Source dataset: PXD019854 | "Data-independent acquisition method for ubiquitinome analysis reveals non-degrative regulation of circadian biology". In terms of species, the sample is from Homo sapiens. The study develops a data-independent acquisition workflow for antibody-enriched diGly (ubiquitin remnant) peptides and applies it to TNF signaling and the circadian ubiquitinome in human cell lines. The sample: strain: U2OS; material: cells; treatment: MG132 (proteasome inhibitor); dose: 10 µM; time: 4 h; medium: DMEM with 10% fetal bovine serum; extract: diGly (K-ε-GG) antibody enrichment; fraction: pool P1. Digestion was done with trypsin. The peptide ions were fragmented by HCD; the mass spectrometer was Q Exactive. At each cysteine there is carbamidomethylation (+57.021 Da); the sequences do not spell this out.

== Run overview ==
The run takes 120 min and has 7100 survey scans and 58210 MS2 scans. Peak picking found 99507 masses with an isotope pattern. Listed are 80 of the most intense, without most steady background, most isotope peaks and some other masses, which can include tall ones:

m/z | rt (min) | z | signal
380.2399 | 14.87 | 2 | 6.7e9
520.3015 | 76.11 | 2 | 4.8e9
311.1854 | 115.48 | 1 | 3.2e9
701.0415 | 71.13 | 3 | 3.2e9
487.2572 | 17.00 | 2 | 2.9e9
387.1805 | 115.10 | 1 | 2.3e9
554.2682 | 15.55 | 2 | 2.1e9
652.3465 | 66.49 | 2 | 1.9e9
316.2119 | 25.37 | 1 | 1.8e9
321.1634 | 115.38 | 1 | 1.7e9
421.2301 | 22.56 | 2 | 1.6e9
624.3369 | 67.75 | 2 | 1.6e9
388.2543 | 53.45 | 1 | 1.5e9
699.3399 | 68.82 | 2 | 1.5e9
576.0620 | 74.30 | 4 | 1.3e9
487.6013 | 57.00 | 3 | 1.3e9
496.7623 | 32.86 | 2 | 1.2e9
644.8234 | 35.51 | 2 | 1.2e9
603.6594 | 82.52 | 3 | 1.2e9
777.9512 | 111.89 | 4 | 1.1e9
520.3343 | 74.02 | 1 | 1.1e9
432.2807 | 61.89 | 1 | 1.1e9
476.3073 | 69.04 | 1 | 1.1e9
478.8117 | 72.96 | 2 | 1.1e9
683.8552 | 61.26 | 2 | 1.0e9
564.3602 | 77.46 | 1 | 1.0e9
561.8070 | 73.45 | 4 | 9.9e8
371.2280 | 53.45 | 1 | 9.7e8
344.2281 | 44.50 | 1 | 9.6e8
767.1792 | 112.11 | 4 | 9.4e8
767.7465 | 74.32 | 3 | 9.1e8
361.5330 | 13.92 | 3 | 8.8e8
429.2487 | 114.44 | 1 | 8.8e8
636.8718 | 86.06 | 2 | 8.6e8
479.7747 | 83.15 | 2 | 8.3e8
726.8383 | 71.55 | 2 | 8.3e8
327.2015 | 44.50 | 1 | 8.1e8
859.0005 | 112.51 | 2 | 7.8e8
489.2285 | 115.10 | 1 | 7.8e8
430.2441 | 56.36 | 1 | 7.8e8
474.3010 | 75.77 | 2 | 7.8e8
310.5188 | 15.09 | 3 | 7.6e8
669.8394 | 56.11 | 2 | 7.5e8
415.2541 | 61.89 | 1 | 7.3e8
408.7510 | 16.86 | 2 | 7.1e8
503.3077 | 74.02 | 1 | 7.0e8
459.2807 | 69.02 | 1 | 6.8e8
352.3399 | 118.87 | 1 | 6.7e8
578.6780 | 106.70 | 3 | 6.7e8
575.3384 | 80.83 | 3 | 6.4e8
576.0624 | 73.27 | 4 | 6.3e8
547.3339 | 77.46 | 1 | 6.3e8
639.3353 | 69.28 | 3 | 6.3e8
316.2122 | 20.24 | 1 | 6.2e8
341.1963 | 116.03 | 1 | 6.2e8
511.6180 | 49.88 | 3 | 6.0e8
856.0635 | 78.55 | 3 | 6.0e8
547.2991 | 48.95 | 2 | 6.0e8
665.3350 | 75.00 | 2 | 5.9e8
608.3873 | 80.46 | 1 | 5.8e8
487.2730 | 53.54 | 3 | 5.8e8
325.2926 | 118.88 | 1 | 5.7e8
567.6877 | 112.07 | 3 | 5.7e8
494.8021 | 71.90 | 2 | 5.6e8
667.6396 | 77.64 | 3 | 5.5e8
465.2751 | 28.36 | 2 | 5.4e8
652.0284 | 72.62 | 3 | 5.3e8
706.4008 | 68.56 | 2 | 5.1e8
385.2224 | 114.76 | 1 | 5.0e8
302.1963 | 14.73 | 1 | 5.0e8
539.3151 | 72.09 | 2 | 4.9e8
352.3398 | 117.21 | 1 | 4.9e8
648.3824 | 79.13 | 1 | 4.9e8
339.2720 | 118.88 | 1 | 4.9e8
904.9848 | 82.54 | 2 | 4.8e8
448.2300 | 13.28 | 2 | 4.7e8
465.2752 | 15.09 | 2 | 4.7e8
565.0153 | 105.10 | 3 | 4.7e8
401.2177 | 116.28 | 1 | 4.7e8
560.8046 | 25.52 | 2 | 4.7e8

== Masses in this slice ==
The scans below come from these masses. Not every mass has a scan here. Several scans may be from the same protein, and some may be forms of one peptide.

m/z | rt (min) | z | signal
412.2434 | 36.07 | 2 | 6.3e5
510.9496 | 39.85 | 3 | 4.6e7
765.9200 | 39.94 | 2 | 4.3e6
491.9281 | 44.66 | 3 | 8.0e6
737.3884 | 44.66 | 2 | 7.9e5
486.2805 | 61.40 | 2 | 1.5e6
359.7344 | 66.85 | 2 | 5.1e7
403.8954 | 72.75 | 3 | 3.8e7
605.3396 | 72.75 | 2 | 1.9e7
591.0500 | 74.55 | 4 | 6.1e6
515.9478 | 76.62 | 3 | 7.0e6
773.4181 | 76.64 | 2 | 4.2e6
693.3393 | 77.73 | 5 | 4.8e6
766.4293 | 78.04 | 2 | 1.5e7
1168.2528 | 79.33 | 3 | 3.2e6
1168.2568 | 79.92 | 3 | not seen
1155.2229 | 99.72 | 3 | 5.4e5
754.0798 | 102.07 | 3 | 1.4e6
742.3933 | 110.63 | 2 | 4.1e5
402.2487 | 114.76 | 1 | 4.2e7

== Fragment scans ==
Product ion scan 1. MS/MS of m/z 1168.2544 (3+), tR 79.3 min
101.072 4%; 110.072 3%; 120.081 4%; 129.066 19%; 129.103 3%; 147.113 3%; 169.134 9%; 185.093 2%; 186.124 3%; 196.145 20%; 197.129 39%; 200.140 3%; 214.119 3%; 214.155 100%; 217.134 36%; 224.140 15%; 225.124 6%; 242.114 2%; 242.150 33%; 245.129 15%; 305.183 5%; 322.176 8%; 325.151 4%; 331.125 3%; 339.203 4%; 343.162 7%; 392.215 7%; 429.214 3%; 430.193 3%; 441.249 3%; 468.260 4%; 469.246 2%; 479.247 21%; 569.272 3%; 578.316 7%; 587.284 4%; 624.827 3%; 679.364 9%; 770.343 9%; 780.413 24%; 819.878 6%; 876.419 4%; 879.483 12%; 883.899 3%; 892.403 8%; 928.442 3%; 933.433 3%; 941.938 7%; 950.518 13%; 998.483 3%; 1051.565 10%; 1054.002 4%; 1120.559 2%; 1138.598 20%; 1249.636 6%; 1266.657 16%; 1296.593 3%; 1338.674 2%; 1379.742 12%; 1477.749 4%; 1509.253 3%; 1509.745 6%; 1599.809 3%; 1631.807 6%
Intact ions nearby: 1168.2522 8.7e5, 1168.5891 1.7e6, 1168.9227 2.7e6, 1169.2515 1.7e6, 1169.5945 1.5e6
Fragment assignments: a1 (101.072), Imm-H (110.072), Imm-F (120.081), y1-H2O (129.103), y1 (147.113), int. PS (185.093), a2 (214.155), int. PF-CO (217.134), b2-H2O (224.140), b2-NH3 (225.124), int. PSG (242.114), b2 (242.150), int. PF (245.129), y3 (305.183), b3-NH3 (322.176), b3 (339.203), int. PSGT (343.162), y4 (392.215), int. PFPS (429.214), b4-H2O (468.260), b4-NH3 (469.246), y5 (479.247), y6 (578.316), int. PFPSGT (587.284), y13-H2O++ (624.827), y7 (679.364), y8 (780.413), y9 (879.483), y10 (950.518), y11 (1051.565), b20-NH3++ (1054.002), y12 (1138.598), y13-NH3 (1249.636), y13 (1266.657), y14 (1379.742), y30++ (1509.253), y30++ 13C (1509.745)
Candidates:
  QIPFPSGTPLHANSM[+15.9949]VSEN[+0.9840]VIQSTAVTTVSSGTK: speculative
  QIPFPSGTPLHAN[+0.9840]SM[+15.9949]VSENVIQSTAVTTVSSGTK: speculative
  QIPFPSGTPLHANSM[+15.9949]VSENVIQSTAVTTVSSGTK as its M+1 isotope: speculative
Protein: Isoform 2 of Aminoacyl tRNA synthase complex-interacting multifunctional protein 1 (AIMP1, Q12904-2) (or a close relative), if the peptide is right

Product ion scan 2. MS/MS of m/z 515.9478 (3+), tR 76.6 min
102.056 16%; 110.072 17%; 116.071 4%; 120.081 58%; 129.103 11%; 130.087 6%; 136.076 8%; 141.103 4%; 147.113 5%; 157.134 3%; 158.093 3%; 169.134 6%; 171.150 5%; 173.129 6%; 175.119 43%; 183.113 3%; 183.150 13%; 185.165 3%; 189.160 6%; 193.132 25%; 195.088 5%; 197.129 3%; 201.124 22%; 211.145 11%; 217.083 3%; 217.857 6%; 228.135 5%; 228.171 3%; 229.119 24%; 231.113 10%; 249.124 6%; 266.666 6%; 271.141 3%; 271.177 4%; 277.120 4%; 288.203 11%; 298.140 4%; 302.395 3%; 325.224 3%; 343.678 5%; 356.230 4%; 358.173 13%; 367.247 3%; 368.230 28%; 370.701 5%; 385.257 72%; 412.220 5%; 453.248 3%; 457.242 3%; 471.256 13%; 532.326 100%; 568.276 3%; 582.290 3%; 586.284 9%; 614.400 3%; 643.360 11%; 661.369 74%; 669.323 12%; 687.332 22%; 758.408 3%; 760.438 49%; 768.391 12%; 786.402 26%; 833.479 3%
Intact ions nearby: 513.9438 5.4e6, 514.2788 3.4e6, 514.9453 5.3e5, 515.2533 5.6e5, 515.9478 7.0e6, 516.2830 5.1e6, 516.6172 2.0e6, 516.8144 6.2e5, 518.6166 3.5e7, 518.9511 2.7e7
Fragment assignments: Imm-E (102.056), Imm-F (120.081), y1-NH3 (158.093), int. TV-CO (173.129), y1 (175.119), int. TV-H2O (183.113), int. PI-CO (183.150), y3++ (193.132), int. TV (201.124), int. PI (211.145), int. DT (217.083), int. LD (229.119), int. EF-CO (249.124), y4++ (266.666), y2-NH3 (271.177), int. EF (277.120), y2 (288.203), int. K[+114.0429]L (356.230), b2 (358.173), y3-H2O (367.247), y3-NH3 (368.230), y3 (385.257), b3-H2O (453.248), b3 (471.256), y4 (532.326), b4-H2O (568.276), b4 (586.284), y5-H2O (643.360), y5 (661.369), b5-H2O (669.323), b5 (687.332), a6 (758.408), y6 (760.438), b6-H2O (768.391), b6 (786.402)
Candidates:
  DK[+114.0429]LDTVVEFPIR: firm
Protein: Ubiquitin carboxyl-terminal hydrolase 4 (USP4, Q13107)

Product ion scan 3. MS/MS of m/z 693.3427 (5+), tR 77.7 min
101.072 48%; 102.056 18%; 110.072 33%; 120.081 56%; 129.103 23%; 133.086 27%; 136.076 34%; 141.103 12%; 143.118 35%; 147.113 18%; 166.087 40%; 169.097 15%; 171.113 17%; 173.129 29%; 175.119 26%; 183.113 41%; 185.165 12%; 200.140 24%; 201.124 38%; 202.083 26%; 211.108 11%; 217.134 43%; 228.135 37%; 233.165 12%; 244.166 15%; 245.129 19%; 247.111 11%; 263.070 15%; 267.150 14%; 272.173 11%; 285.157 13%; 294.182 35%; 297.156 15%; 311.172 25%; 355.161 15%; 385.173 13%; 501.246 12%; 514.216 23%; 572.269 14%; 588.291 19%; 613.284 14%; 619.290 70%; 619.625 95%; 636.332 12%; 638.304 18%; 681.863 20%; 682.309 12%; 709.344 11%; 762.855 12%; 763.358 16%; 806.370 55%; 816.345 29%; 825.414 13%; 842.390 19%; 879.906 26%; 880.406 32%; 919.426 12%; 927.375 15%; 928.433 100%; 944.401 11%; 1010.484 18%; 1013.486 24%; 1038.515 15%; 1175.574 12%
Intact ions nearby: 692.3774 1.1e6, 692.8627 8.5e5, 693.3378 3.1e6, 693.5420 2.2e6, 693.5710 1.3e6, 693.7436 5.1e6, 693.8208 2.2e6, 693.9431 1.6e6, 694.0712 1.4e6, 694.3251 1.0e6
Fragment assignments: Imm-Q (101.072), Imm-E (102.056), Imm-H (110.072), Imm-F (120.081), Imm-Y (136.076), int. PA-CO (141.103), int. LG-CO (143.118), int. PA (169.097), int. LG (171.113), a2 (173.129), y1 (175.119), b2-H2O (183.113), int. NL-CO (200.140), b2 (201.124), int. SN (202.083), int. PF-CO (217.134), int. NL (228.135), int. PF (245.129), int. NLG (285.157), b3-H2O (311.172), int. PTGE (385.173), y3 (501.246), int. PTGEE (514.216), y8++ (588.291), y14+++ (619.290), y14+++ 13C (619.625), y4 (638.304), y5 (709.344), y11++ (762.855), y11++ 13C (763.358), y12++ (806.370), b8 (842.390), y13++ (879.906), y13++ 13C (880.406), y14-H2O++ (919.426), y14++ (928.433), b10 (1010.484), y16++ (1013.486), y7 (1038.515), y8 (1175.574)
Candidates:
  VTQPTGEEPALSNLGLPFSSFDHSK[+114.0429]AHYYR: good
Protein: Polycomb group RING finger protein 1 (PCGF1, Q9BSM1)

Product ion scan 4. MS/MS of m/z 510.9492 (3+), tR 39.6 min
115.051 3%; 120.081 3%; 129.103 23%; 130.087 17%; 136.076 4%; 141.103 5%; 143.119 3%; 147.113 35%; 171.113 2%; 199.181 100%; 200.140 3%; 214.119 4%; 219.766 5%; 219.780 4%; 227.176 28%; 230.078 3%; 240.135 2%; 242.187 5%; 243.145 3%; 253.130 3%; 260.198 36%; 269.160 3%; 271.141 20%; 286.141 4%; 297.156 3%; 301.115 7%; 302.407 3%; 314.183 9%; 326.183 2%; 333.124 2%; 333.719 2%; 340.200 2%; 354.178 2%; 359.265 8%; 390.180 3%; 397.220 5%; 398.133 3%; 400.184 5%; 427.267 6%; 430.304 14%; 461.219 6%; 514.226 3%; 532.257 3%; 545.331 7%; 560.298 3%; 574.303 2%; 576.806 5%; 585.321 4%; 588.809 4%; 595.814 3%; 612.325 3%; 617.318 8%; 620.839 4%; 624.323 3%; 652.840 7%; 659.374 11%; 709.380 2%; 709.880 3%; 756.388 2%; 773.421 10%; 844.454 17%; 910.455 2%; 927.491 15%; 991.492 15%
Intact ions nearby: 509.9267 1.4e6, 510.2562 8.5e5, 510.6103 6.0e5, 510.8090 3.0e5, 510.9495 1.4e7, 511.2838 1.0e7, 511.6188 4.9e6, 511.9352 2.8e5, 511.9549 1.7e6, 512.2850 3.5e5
Fragment assignments: y1-H2O (129.103), y1-NH3 (130.087), int. AV-CO (143.119), y1 (147.113), int. AV (171.113), a2 (199.181), b2 (227.176), int. ND (230.078), y2-H2O (242.187), y2 (260.198), int. DAV (286.141), int. NDA (301.115), int. AK[+114.0429] (314.183), int. M[+15.9949]AN (333.124), y3 (359.265), int. K[+114.0429]M[+15.9949] (390.180), int. NDAV (400.184), int. LAK[+114.0429] (427.267), y4 (430.304), int. AK[+114.0429]M[+15.9949] (461.219), int. AK[+114.0429]M[+15.9949]A (532.257), y5 (545.331), int. LAK[+114.0429]M[+15.9949] (574.303), y10-CH4SO++ (585.321), y10++ (617.318), y11-CH4SO++ (620.839), y11++ (652.840), y6 (659.374), y12++ (709.380), y12++ 13C (709.880), y7-NH3 (756.388), y7 (773.421), y8 (844.454), y9-CH4SO (927.491), y9 (991.492)
Candidates:
  LLAK[+114.0429]M[+15.9949]ANNDAVLK: firm
Protein: Isoform 2 of Aminoacyl tRNA synthase complex-interacting multifunctional protein 1 (AIMP1, Q12904-2)

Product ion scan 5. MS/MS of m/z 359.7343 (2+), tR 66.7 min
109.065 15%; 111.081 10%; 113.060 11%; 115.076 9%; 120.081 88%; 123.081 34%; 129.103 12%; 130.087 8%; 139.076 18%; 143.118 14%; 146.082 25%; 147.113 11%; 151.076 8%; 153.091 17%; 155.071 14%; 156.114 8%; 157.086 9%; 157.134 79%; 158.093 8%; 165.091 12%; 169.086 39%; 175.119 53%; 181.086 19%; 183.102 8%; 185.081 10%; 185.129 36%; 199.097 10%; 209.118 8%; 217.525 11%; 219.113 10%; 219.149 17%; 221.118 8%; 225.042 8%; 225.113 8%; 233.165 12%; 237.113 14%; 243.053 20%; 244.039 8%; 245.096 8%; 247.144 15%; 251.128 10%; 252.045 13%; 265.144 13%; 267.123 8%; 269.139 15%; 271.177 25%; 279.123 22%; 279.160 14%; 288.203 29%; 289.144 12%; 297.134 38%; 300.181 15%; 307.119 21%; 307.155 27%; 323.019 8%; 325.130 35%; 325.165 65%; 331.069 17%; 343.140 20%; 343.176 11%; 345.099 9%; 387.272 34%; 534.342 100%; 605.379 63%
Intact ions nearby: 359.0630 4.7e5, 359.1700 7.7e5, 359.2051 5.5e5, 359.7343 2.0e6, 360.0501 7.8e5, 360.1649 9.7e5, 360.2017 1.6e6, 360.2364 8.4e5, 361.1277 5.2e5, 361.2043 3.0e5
Fragment assignments: -
Candidates: unidentified

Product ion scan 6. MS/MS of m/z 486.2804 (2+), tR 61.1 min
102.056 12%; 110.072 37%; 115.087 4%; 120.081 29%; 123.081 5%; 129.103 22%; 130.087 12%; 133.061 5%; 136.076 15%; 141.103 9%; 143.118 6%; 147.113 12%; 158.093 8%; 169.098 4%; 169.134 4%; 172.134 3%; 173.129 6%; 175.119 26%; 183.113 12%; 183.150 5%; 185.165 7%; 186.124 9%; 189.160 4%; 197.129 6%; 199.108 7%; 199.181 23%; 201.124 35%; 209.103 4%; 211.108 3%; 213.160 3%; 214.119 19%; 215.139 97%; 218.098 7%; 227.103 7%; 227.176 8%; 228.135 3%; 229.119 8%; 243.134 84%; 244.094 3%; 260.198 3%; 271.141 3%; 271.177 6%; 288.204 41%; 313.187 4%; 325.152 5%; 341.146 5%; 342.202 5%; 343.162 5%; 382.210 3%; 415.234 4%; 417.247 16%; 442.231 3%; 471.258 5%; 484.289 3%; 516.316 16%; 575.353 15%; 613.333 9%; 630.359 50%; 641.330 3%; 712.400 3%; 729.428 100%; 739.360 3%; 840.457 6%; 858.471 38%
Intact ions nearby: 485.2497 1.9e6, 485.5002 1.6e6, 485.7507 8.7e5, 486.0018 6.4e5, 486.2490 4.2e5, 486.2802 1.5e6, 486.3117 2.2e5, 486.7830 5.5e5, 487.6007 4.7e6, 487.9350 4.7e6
Fragment assignments: Imm-E (102.056), y1-NH3 (158.093), y1 (175.119), int. VN-CO (186.124), int. EV-CO (201.124), int. EV-H2O (211.108), int. VN (214.119), a2 (215.139), int. EV (229.119), b2 (243.134), y2-NH3 (271.177), y2 (288.204), int. VNV (313.187), int. EVN-H2O (325.152), b3 (342.202), int. EVN (343.162), y3 (417.247), int. EVNV (442.231), y4 (516.316), y5-NH3 (613.333), y5 (630.359), y6-NH3 (712.400), y6 (729.428), y7-H2O (840.457), y7 (858.471)
Candidates:
  IEVNVELR: firm
Protein: Importin subunit alpha-1 (KPNA2, P52292)

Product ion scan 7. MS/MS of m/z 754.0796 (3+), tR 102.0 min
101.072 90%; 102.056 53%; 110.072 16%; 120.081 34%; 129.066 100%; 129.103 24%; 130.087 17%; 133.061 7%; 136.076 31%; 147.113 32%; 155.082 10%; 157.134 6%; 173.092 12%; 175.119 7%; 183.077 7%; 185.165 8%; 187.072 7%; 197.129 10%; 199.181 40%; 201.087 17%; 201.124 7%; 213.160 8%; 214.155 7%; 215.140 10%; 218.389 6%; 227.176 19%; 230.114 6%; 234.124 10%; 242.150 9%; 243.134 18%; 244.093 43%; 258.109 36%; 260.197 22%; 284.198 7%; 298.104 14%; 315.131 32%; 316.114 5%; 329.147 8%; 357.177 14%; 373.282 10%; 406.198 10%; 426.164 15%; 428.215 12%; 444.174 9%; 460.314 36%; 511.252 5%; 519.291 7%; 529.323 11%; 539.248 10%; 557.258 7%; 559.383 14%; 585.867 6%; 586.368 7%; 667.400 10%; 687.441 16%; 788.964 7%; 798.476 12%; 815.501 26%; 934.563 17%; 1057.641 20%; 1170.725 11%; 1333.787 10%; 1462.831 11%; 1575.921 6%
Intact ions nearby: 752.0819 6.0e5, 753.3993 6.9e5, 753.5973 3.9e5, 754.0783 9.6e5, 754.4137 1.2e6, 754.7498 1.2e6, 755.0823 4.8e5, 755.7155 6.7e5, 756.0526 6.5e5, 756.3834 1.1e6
Fragment assignments: a2 (101.072), Imm-E (102.056), b2 (129.066), y1-H2O (129.103), y1-NH3 (130.087), Imm-Y (136.076), y1 (147.113), int. AE-CO (173.092), int. AE-H2O (183.077), int. AD (187.072), int. II-CO (199.181), int. AE (201.087), int. SL (201.124), int. QI-CO (214.155), int. IE-CO (215.140), int. II (227.176), a3 (230.114), int. QI (242.150), int. IE (243.134), int. DQ (244.093), b3 (258.109), y2 (260.197), int. EAD-H2O (298.104), int. ADQ (315.131), int. EAD (316.114), b4 (329.147), int. DQI (357.177), y3 (373.282), int. IEY (406.198), b5-H2O (426.164), int. ADQI (428.215), b5 (444.174), y4 (460.314), int. YLK[+114.0429] (519.291), y8++ (529.323), y5 (559.383), y9++ (585.867), y9++ 13C (586.368), y10++ (667.400), y6 (687.441), y7-NH3 (798.476), y7 (815.501), y8 (1057.641), y9 (1170.725), y10 (1333.787), y11 (1462.831), y12 (1575.921)
Candidates:
  GAEADQIIEYLK[+114.0429]QQVSLLK: good
  GAEADIQIEYLK[+114.0429]QQVSLLK: speculative
Protein: Isoform 2 of Aminoacyl tRNA synthase complex-interacting multifunctional protein 1 (AIMP1, Q12904-2) (or a close relative)

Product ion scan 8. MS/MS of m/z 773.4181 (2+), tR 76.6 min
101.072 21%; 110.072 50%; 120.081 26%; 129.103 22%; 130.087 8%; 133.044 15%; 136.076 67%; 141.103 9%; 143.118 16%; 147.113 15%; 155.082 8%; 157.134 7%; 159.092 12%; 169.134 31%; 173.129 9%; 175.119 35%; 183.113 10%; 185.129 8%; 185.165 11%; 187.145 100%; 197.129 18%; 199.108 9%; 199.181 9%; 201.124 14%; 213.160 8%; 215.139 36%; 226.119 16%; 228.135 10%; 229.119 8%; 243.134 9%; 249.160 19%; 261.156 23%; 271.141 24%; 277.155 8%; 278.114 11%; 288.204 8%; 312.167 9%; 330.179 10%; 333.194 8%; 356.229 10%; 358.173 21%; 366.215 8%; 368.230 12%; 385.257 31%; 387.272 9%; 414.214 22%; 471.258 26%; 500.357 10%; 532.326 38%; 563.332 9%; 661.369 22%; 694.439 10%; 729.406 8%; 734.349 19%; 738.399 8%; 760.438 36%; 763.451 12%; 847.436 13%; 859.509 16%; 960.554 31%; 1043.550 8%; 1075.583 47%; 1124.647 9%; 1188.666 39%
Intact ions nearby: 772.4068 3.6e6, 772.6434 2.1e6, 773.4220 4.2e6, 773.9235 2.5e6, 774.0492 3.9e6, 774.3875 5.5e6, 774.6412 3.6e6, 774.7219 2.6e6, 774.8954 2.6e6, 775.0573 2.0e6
The same neutral mass as scan 2, in a different charge state and at about the same time. Recurring here: that scan's b2, b3, y1, y2, y3, y4, y5 and y6.
Fragment assignments: Imm-F (120.081), y1 (175.119), y2 (288.204), a2 (330.179), b2 (358.173), y3-NH3 (368.230), y3 (385.257), b3 (471.258), y4 (532.326), y5 (661.369), y6 (760.438), y7 (859.509), y8 (960.554), y9 (1075.583), y10 (1188.666)
Candidates:
  DK[+114.0429]LDTVVEFPIR: firm
Protein: Ubiquitin carboxyl-terminal hydrolase 4 (USP4, Q13107)

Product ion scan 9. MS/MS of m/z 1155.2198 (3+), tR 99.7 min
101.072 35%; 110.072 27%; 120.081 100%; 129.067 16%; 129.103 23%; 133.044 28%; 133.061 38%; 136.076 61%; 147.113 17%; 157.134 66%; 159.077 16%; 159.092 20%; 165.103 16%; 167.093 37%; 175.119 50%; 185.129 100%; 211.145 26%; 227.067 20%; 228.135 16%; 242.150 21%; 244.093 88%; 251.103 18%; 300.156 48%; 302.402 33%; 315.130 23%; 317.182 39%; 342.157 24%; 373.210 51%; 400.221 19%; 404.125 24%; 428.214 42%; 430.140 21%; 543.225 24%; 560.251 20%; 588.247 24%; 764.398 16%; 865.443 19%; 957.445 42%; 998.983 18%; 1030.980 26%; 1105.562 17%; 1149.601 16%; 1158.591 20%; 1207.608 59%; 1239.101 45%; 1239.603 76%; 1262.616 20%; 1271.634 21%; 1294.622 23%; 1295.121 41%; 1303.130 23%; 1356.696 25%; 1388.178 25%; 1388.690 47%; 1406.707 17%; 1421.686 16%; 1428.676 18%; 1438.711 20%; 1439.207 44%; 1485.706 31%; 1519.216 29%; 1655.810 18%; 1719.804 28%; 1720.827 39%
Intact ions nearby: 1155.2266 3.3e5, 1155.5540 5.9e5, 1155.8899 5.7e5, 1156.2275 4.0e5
Fragment assignments: -
Candidates: unidentified

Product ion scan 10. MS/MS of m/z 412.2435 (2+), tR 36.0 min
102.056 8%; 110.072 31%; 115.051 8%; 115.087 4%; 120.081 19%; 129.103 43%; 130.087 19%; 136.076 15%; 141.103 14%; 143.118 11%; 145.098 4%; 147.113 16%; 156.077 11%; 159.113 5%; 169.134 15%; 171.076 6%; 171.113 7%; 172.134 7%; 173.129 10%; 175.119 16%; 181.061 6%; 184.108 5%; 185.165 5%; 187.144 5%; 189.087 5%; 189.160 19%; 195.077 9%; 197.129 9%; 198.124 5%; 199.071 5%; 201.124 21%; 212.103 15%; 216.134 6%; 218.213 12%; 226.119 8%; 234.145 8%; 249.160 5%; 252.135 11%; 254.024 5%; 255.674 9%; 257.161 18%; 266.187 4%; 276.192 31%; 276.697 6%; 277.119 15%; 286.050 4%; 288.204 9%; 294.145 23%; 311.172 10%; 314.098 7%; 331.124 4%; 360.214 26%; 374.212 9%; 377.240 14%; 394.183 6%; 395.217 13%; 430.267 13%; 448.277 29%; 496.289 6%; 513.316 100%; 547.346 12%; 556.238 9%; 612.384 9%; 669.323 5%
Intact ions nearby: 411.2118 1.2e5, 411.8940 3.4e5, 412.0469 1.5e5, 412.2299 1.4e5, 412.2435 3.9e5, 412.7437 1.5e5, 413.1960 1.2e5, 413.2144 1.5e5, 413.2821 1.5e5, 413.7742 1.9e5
Fragment assignments: y1 (175.119), a2 (184.108), b2-NH3 (195.077), b2 (212.103), y4++ (257.161), y2 (288.204), b3-NH3 (294.145), b3 (311.172), y4-NH3 (496.289), y4 (513.316), y5 (612.384)
Candidates:
  NPVPQLR: good
Protein: DNA-directed RNA polymerase II subunit GRINL1A (POLR2M, P0CAP2)

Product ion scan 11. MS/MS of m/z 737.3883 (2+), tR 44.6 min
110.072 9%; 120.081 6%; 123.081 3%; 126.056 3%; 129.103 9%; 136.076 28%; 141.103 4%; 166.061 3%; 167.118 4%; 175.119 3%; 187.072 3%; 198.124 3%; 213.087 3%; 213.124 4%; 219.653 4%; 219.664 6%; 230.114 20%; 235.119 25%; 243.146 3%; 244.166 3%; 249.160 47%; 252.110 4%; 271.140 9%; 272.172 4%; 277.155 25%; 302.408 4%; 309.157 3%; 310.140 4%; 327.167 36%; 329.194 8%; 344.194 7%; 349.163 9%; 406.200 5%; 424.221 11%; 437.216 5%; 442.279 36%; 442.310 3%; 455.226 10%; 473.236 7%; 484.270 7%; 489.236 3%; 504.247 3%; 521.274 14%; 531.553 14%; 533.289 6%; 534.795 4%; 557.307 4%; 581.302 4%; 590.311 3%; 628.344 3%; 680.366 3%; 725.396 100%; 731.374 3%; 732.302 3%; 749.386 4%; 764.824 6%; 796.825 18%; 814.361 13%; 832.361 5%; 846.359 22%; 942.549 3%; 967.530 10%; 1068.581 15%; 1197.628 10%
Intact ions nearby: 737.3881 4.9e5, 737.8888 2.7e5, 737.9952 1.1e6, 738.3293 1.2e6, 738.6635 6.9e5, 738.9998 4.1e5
Fragment assignments: Imm-Y (136.076), y1 (175.119), int. AD (187.072), a2 (249.160), y2 (272.172), b2 (277.155), y3 (329.194), int. TK[+114.0429] (344.194), b3 (406.200), y4 (442.279), int. ETK[+114.0429]-H2O (455.226), int. ETK[+114.0429] (473.236), y8++ (484.270), b4-H2O (489.236), y9++ (534.795), y5 (557.307), y10-H2O++ (590.311), y6 (628.344), y7 (725.396), b5-H2O (731.374), b5 (749.386), y8 (967.530), y9 (1068.581), y10 (1197.628)
Candidates:
  YLETK[+114.0429]PADLGPR: firm
Protein: tRNA-dihydrouridine(47) synthase [NAD(P)(+)]-like (DUS3L, Q96G46)

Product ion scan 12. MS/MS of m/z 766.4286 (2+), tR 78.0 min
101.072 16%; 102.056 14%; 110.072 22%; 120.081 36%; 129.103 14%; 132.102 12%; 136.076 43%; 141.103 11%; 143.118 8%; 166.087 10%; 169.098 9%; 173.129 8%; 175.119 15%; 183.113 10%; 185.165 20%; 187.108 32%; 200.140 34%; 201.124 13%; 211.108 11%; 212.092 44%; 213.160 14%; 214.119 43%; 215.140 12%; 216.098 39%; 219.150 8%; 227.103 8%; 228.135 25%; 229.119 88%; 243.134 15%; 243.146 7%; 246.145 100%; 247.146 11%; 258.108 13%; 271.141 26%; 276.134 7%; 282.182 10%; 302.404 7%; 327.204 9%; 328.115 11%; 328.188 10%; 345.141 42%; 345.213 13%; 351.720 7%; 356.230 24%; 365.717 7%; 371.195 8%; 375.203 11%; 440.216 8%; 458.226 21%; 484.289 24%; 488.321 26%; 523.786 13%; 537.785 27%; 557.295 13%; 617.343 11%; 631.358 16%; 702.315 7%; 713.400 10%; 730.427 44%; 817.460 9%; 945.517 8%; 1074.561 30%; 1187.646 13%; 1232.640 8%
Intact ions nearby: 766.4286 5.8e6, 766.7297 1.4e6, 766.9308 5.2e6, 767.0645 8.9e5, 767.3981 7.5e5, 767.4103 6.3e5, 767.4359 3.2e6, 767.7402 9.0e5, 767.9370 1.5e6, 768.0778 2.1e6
Fragment assignments: Imm-Q (101.072), Imm-E (102.056), Imm-F (120.081), y1 (132.102), y2-H2O (228.135), y2-NH3 (229.119), y2 (246.145), y3-H2O (327.204), y3-NH3 (328.188), int. SQE (345.141), y3 (345.213), b2 (356.230), int. QEL (371.195), int. QFV (375.203), int. SQEL (458.226), b3 (484.289), b8++ (537.785), int. K[+114.0429]QFV (617.343), b4 (631.358), b5-NH3 (713.400), b5 (730.427), b6 (817.460), b7 (945.517), b8 (1074.561), b9 (1187.646)
Candidates:
  LK[+114.0429]QFVSQELVNL: firm
Protein: Alpha/beta hydrolase domain-containing protein 17B (ABHD17B, Q5VST6)

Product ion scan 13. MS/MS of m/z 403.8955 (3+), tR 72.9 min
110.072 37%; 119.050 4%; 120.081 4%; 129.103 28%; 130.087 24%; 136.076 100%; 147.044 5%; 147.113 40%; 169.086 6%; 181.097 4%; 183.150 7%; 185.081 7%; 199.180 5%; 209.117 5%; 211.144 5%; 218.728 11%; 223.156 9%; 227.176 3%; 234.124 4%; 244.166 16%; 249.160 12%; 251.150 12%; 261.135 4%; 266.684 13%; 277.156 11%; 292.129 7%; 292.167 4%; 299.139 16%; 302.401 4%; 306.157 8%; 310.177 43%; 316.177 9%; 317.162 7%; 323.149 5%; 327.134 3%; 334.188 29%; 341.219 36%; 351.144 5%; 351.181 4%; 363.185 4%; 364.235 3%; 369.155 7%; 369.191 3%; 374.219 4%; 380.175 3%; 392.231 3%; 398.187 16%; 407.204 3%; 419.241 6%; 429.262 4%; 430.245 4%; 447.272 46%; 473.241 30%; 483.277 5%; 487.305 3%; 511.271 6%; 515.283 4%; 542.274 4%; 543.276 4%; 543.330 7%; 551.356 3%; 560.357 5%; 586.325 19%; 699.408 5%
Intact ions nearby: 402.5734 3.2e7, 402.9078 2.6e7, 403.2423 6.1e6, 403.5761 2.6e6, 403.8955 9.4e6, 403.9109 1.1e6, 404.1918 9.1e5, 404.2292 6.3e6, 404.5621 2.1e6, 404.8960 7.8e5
Fragment assignments: Imm-H (110.072), y1-H2O (129.103), y1-NH3 (130.087), Imm-Y (136.076), y1 (147.113), int. IL-CO (199.180), int. IH-CO (223.156), int. IL (227.176), int. LY-CO (249.160), int. IH (251.150), int. LY (277.156), y2-H2O (292.167), int. YY-CO (299.139), y2 (310.177), int. YY (327.134), b3-CH4SO (334.188), int. IHI (364.235), b3-H2O (380.175), b3 (398.187), b4-CH4SO (447.272), y3 (473.241), a4 (483.277), b4 (511.271), b5-CH4SO (560.357), y4 (586.325), y5 (699.408)
Candidates:
  M[+15.9949]IHILLYYK: firm
Protein: 26S proteasome non-ATPase regulatory subunit 10 (PSMD10, O75832)

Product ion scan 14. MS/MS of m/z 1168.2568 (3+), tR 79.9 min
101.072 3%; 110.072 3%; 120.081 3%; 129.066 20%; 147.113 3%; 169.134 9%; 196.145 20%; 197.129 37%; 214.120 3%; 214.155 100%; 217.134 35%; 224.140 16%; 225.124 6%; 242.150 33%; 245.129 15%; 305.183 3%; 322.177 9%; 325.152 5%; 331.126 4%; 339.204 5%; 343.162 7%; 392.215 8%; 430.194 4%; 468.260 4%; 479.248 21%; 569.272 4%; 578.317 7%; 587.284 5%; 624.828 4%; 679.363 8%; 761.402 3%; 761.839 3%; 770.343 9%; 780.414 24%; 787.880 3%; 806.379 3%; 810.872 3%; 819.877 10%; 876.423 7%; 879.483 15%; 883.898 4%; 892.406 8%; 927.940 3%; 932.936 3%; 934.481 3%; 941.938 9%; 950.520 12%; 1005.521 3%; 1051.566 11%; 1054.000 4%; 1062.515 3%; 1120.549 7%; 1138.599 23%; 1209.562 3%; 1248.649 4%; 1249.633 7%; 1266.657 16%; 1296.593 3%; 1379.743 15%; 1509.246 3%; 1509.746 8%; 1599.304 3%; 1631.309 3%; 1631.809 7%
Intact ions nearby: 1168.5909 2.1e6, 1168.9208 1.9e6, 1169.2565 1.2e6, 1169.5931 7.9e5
Fragment assignments: a1 (101.072), Imm-H (110.072), Imm-F (120.081), y1 (147.113), int. NV (214.120), a2 (214.155), int. PF-CO (217.134), b2-H2O (224.140), b2-NH3 (225.124), b2 (242.150), int. PF (245.129), y3 (305.183), b3-NH3 (322.177), int. ENV-H2O (325.152), int. SEN (331.126), b3 (339.204), int. ENV (343.162), y4 (392.215), int. VSEN (430.194), b4-H2O (468.260), y5 (479.248), y6 (578.317), int. PFPSGT (587.284), y13-H2O++ (624.828), y7 (679.363), y8 (780.414), y9 (879.483), y10 (950.520), y11 (1051.566), b20-NH3++ (1054.000), b20++ (1062.515), y12 (1138.599), y13-H2O (1248.649), y13-NH3 (1249.633), y13 (1266.657), y14 (1379.743), y30++ (1509.246), y30++ 13C (1509.746), y32-CH4SO++ (1599.304), y32++ (1631.309), y32++ 13C (1631.809)
Candidates:
  QIPFPSGTPLHAN[+0.9840]SM[+15.9949]VSENVIQSTAVTTVSSGTK: tentative
  QIPFPSGTPLHANSM[+15.9949]VSEN[+0.9840]VIQSTAVTTVSSGTK: speculative
Protein: Isoform 2 of Aminoacyl tRNA synthase complex-interacting multifunctional protein 1 (AIMP1, Q12904-2) (or a close relative), if the peptide is right

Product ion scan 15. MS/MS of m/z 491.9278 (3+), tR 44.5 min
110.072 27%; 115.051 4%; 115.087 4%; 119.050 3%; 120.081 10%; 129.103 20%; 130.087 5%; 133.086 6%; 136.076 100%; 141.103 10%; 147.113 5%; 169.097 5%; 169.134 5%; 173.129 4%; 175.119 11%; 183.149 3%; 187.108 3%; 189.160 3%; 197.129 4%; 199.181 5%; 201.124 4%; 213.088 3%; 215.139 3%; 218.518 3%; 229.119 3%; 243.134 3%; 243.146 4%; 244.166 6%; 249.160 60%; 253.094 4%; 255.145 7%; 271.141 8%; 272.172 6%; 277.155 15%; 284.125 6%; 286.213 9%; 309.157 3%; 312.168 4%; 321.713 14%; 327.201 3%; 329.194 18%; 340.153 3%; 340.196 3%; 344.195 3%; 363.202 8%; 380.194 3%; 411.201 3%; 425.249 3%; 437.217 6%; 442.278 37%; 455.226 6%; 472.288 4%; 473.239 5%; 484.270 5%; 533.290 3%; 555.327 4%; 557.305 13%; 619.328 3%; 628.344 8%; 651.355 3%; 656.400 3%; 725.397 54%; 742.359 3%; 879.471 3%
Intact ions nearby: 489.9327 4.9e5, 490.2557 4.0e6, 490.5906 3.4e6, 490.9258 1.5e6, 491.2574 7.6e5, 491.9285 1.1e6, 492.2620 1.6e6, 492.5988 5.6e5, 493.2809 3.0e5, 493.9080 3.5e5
Same neutral mass as scan 11, at another charge and at about the same time. Recurring here: that scan's y1, y2, y3, y4, y5, y6, y7 and y8++.
Fragment assignments: Imm-Y (136.076), int. PA-CO (141.103), int. PA (169.097), y1 (175.119), int. DL-CO (201.124), int. LE-CO (215.139), int. DL (229.119), int. LE (243.134), a2 (249.160), y2-NH3 (255.145), y2 (272.172), b2 (277.155), int. PAD (284.125), y3-NH3 (312.168), y3 (329.194), int. K[+114.0429]P (340.196), int. TK[+114.0429] (344.195), y7++ (363.202), y4-NH3 (425.249), y4 (442.278), int. ETK[+114.0429]-H2O (455.226), int. ETK[+114.0429] (473.239), y8++ (484.270), y5 (557.305), y6 (628.344), y7 (725.397)
Candidates:
  YLETK[+114.0429]PADLGPR: firm
Protein: tRNA-dihydrouridine(47) synthase [NAD(P)(+)]-like (DUS3L, Q96G46)

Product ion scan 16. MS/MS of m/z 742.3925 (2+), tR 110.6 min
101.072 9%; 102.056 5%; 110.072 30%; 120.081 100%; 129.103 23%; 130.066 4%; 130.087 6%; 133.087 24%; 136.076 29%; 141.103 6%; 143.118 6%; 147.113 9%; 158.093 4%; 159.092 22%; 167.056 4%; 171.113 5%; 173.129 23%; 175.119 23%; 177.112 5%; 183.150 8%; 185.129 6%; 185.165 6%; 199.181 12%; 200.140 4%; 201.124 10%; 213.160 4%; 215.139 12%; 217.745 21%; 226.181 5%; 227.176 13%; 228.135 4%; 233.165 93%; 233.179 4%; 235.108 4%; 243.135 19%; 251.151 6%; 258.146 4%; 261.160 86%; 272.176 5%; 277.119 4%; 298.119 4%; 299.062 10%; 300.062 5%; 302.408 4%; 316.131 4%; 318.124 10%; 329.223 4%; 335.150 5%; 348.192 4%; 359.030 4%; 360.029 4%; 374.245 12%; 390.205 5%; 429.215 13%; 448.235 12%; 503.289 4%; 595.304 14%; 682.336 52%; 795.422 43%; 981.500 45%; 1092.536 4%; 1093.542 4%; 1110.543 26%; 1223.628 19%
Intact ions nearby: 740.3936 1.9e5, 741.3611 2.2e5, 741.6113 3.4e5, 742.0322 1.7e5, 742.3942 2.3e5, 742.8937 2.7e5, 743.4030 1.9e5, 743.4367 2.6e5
Fragment assignments: Imm-E (102.056), Imm-F (120.081), y1-NH3 (158.093), Imm-W (159.092), int. LS-CO (173.129), y1 (175.119), int. LL-CO (199.181), int. LS (201.124), int. LE-CO (215.139), int. LL (227.176), a2 (233.165), int. SF (235.108), int. LE (243.135), b2 (261.160), int. EW-H2O (298.119), int. EW (316.131), y2-NH3 (318.124), y2 (335.150), int. LSF (348.192), b3 (374.245), int. LEW (429.215), y3 (448.235), b4 (503.289), y4 (595.304), y5 (682.336), y6 (795.422), y7 (981.500), y8-H2O (1092.536), y8-H2O 13C (1093.542), y8 (1110.543), y9 (1223.628)
Candidates:
  FLLEWLSFLCR: firm
Protein: tRNA-dihydrouridine(47) synthase [NAD(P)(+)]-like (DUS3L, Q96G46)

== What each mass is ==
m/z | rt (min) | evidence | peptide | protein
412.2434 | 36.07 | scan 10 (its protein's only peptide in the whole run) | NPVPQLR | POLR2M (rests on one peptide)
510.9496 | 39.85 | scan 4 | LLAK[+114.0429]M[+15.9949]ANNDAVLK | AIMP1
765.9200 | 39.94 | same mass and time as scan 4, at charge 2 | LLAK[+114.0429]M[+15.9949]ANNDAVLK | AIMP1
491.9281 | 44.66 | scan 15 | YLETK[+114.0429]PADLGPR | DUS3L
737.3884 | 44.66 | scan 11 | YLETK[+114.0429]PADLGPR | DUS3L
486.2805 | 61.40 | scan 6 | IEVNVELR | KPNA2
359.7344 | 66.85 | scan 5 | unassigned | -
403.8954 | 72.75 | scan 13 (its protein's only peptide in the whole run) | M[+15.9949]IHILLYYK | PSMD10 (rests on one peptide)
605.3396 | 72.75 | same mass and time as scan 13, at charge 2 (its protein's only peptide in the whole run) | M[+15.9949]IHILLYYK | PSMD10 (rests on one peptide)
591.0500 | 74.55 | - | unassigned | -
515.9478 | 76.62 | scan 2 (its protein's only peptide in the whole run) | DK[+114.0429]LDTVVEFPIR | USP4 (rests on one peptide)
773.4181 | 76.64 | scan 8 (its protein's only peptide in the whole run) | DK[+114.0429]LDTVVEFPIR | USP4 (rests on one peptide)
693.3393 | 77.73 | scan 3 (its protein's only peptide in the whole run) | VTQPTGEEPALSNLGLPFSSFDHSK[+114.0429]AHYYR | PCGF1 (rests on one peptide)
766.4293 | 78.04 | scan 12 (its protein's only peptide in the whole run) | LK[+114.0429]QFVSQELVNL | ABHD17B (rests on one peptide)
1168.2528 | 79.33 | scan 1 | QIPFPSGTPLHANSM[+15.9949]VSEN[+0.9840]VIQSTAVTTVSSGTK (only a guess) | AIMP1 (or a close relative), if the peptide is right
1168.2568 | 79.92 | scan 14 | QIPFPSGTPLHAN[+0.9840]SM[+15.9949]VSENVIQSTAVTTVSSGTK (only a guess) | AIMP1 (or a close relative), if the peptide is right
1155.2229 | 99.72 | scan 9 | unassigned | -
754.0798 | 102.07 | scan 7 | GAEADQIIEYLK[+114.0429]QQVSLLK | AIMP1 (or a close relative)
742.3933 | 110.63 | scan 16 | FLLEWLSFLCR | DUS3L
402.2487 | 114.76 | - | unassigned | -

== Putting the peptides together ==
- Scans 4 and 7: 2 peptides of Isoform 2 of Aminoacyl tRNA synthase complex-interacting multifunctional protein 1 (AIMP1, Q12904-2). These scans cover residues 21-33 and 39-57 of its 336 residues. 1 of the peptides could also come from a close relative. Scans 1 and 14 may belong here too.
- Scans 11, 15 and 16: 2 peptides of tRNA-dihydrouridine(47) synthase [NAD(P)(+)]-like (DUS3L, Q96G46). These scans cover residues 150-161 and 574-584 of its 650 residues.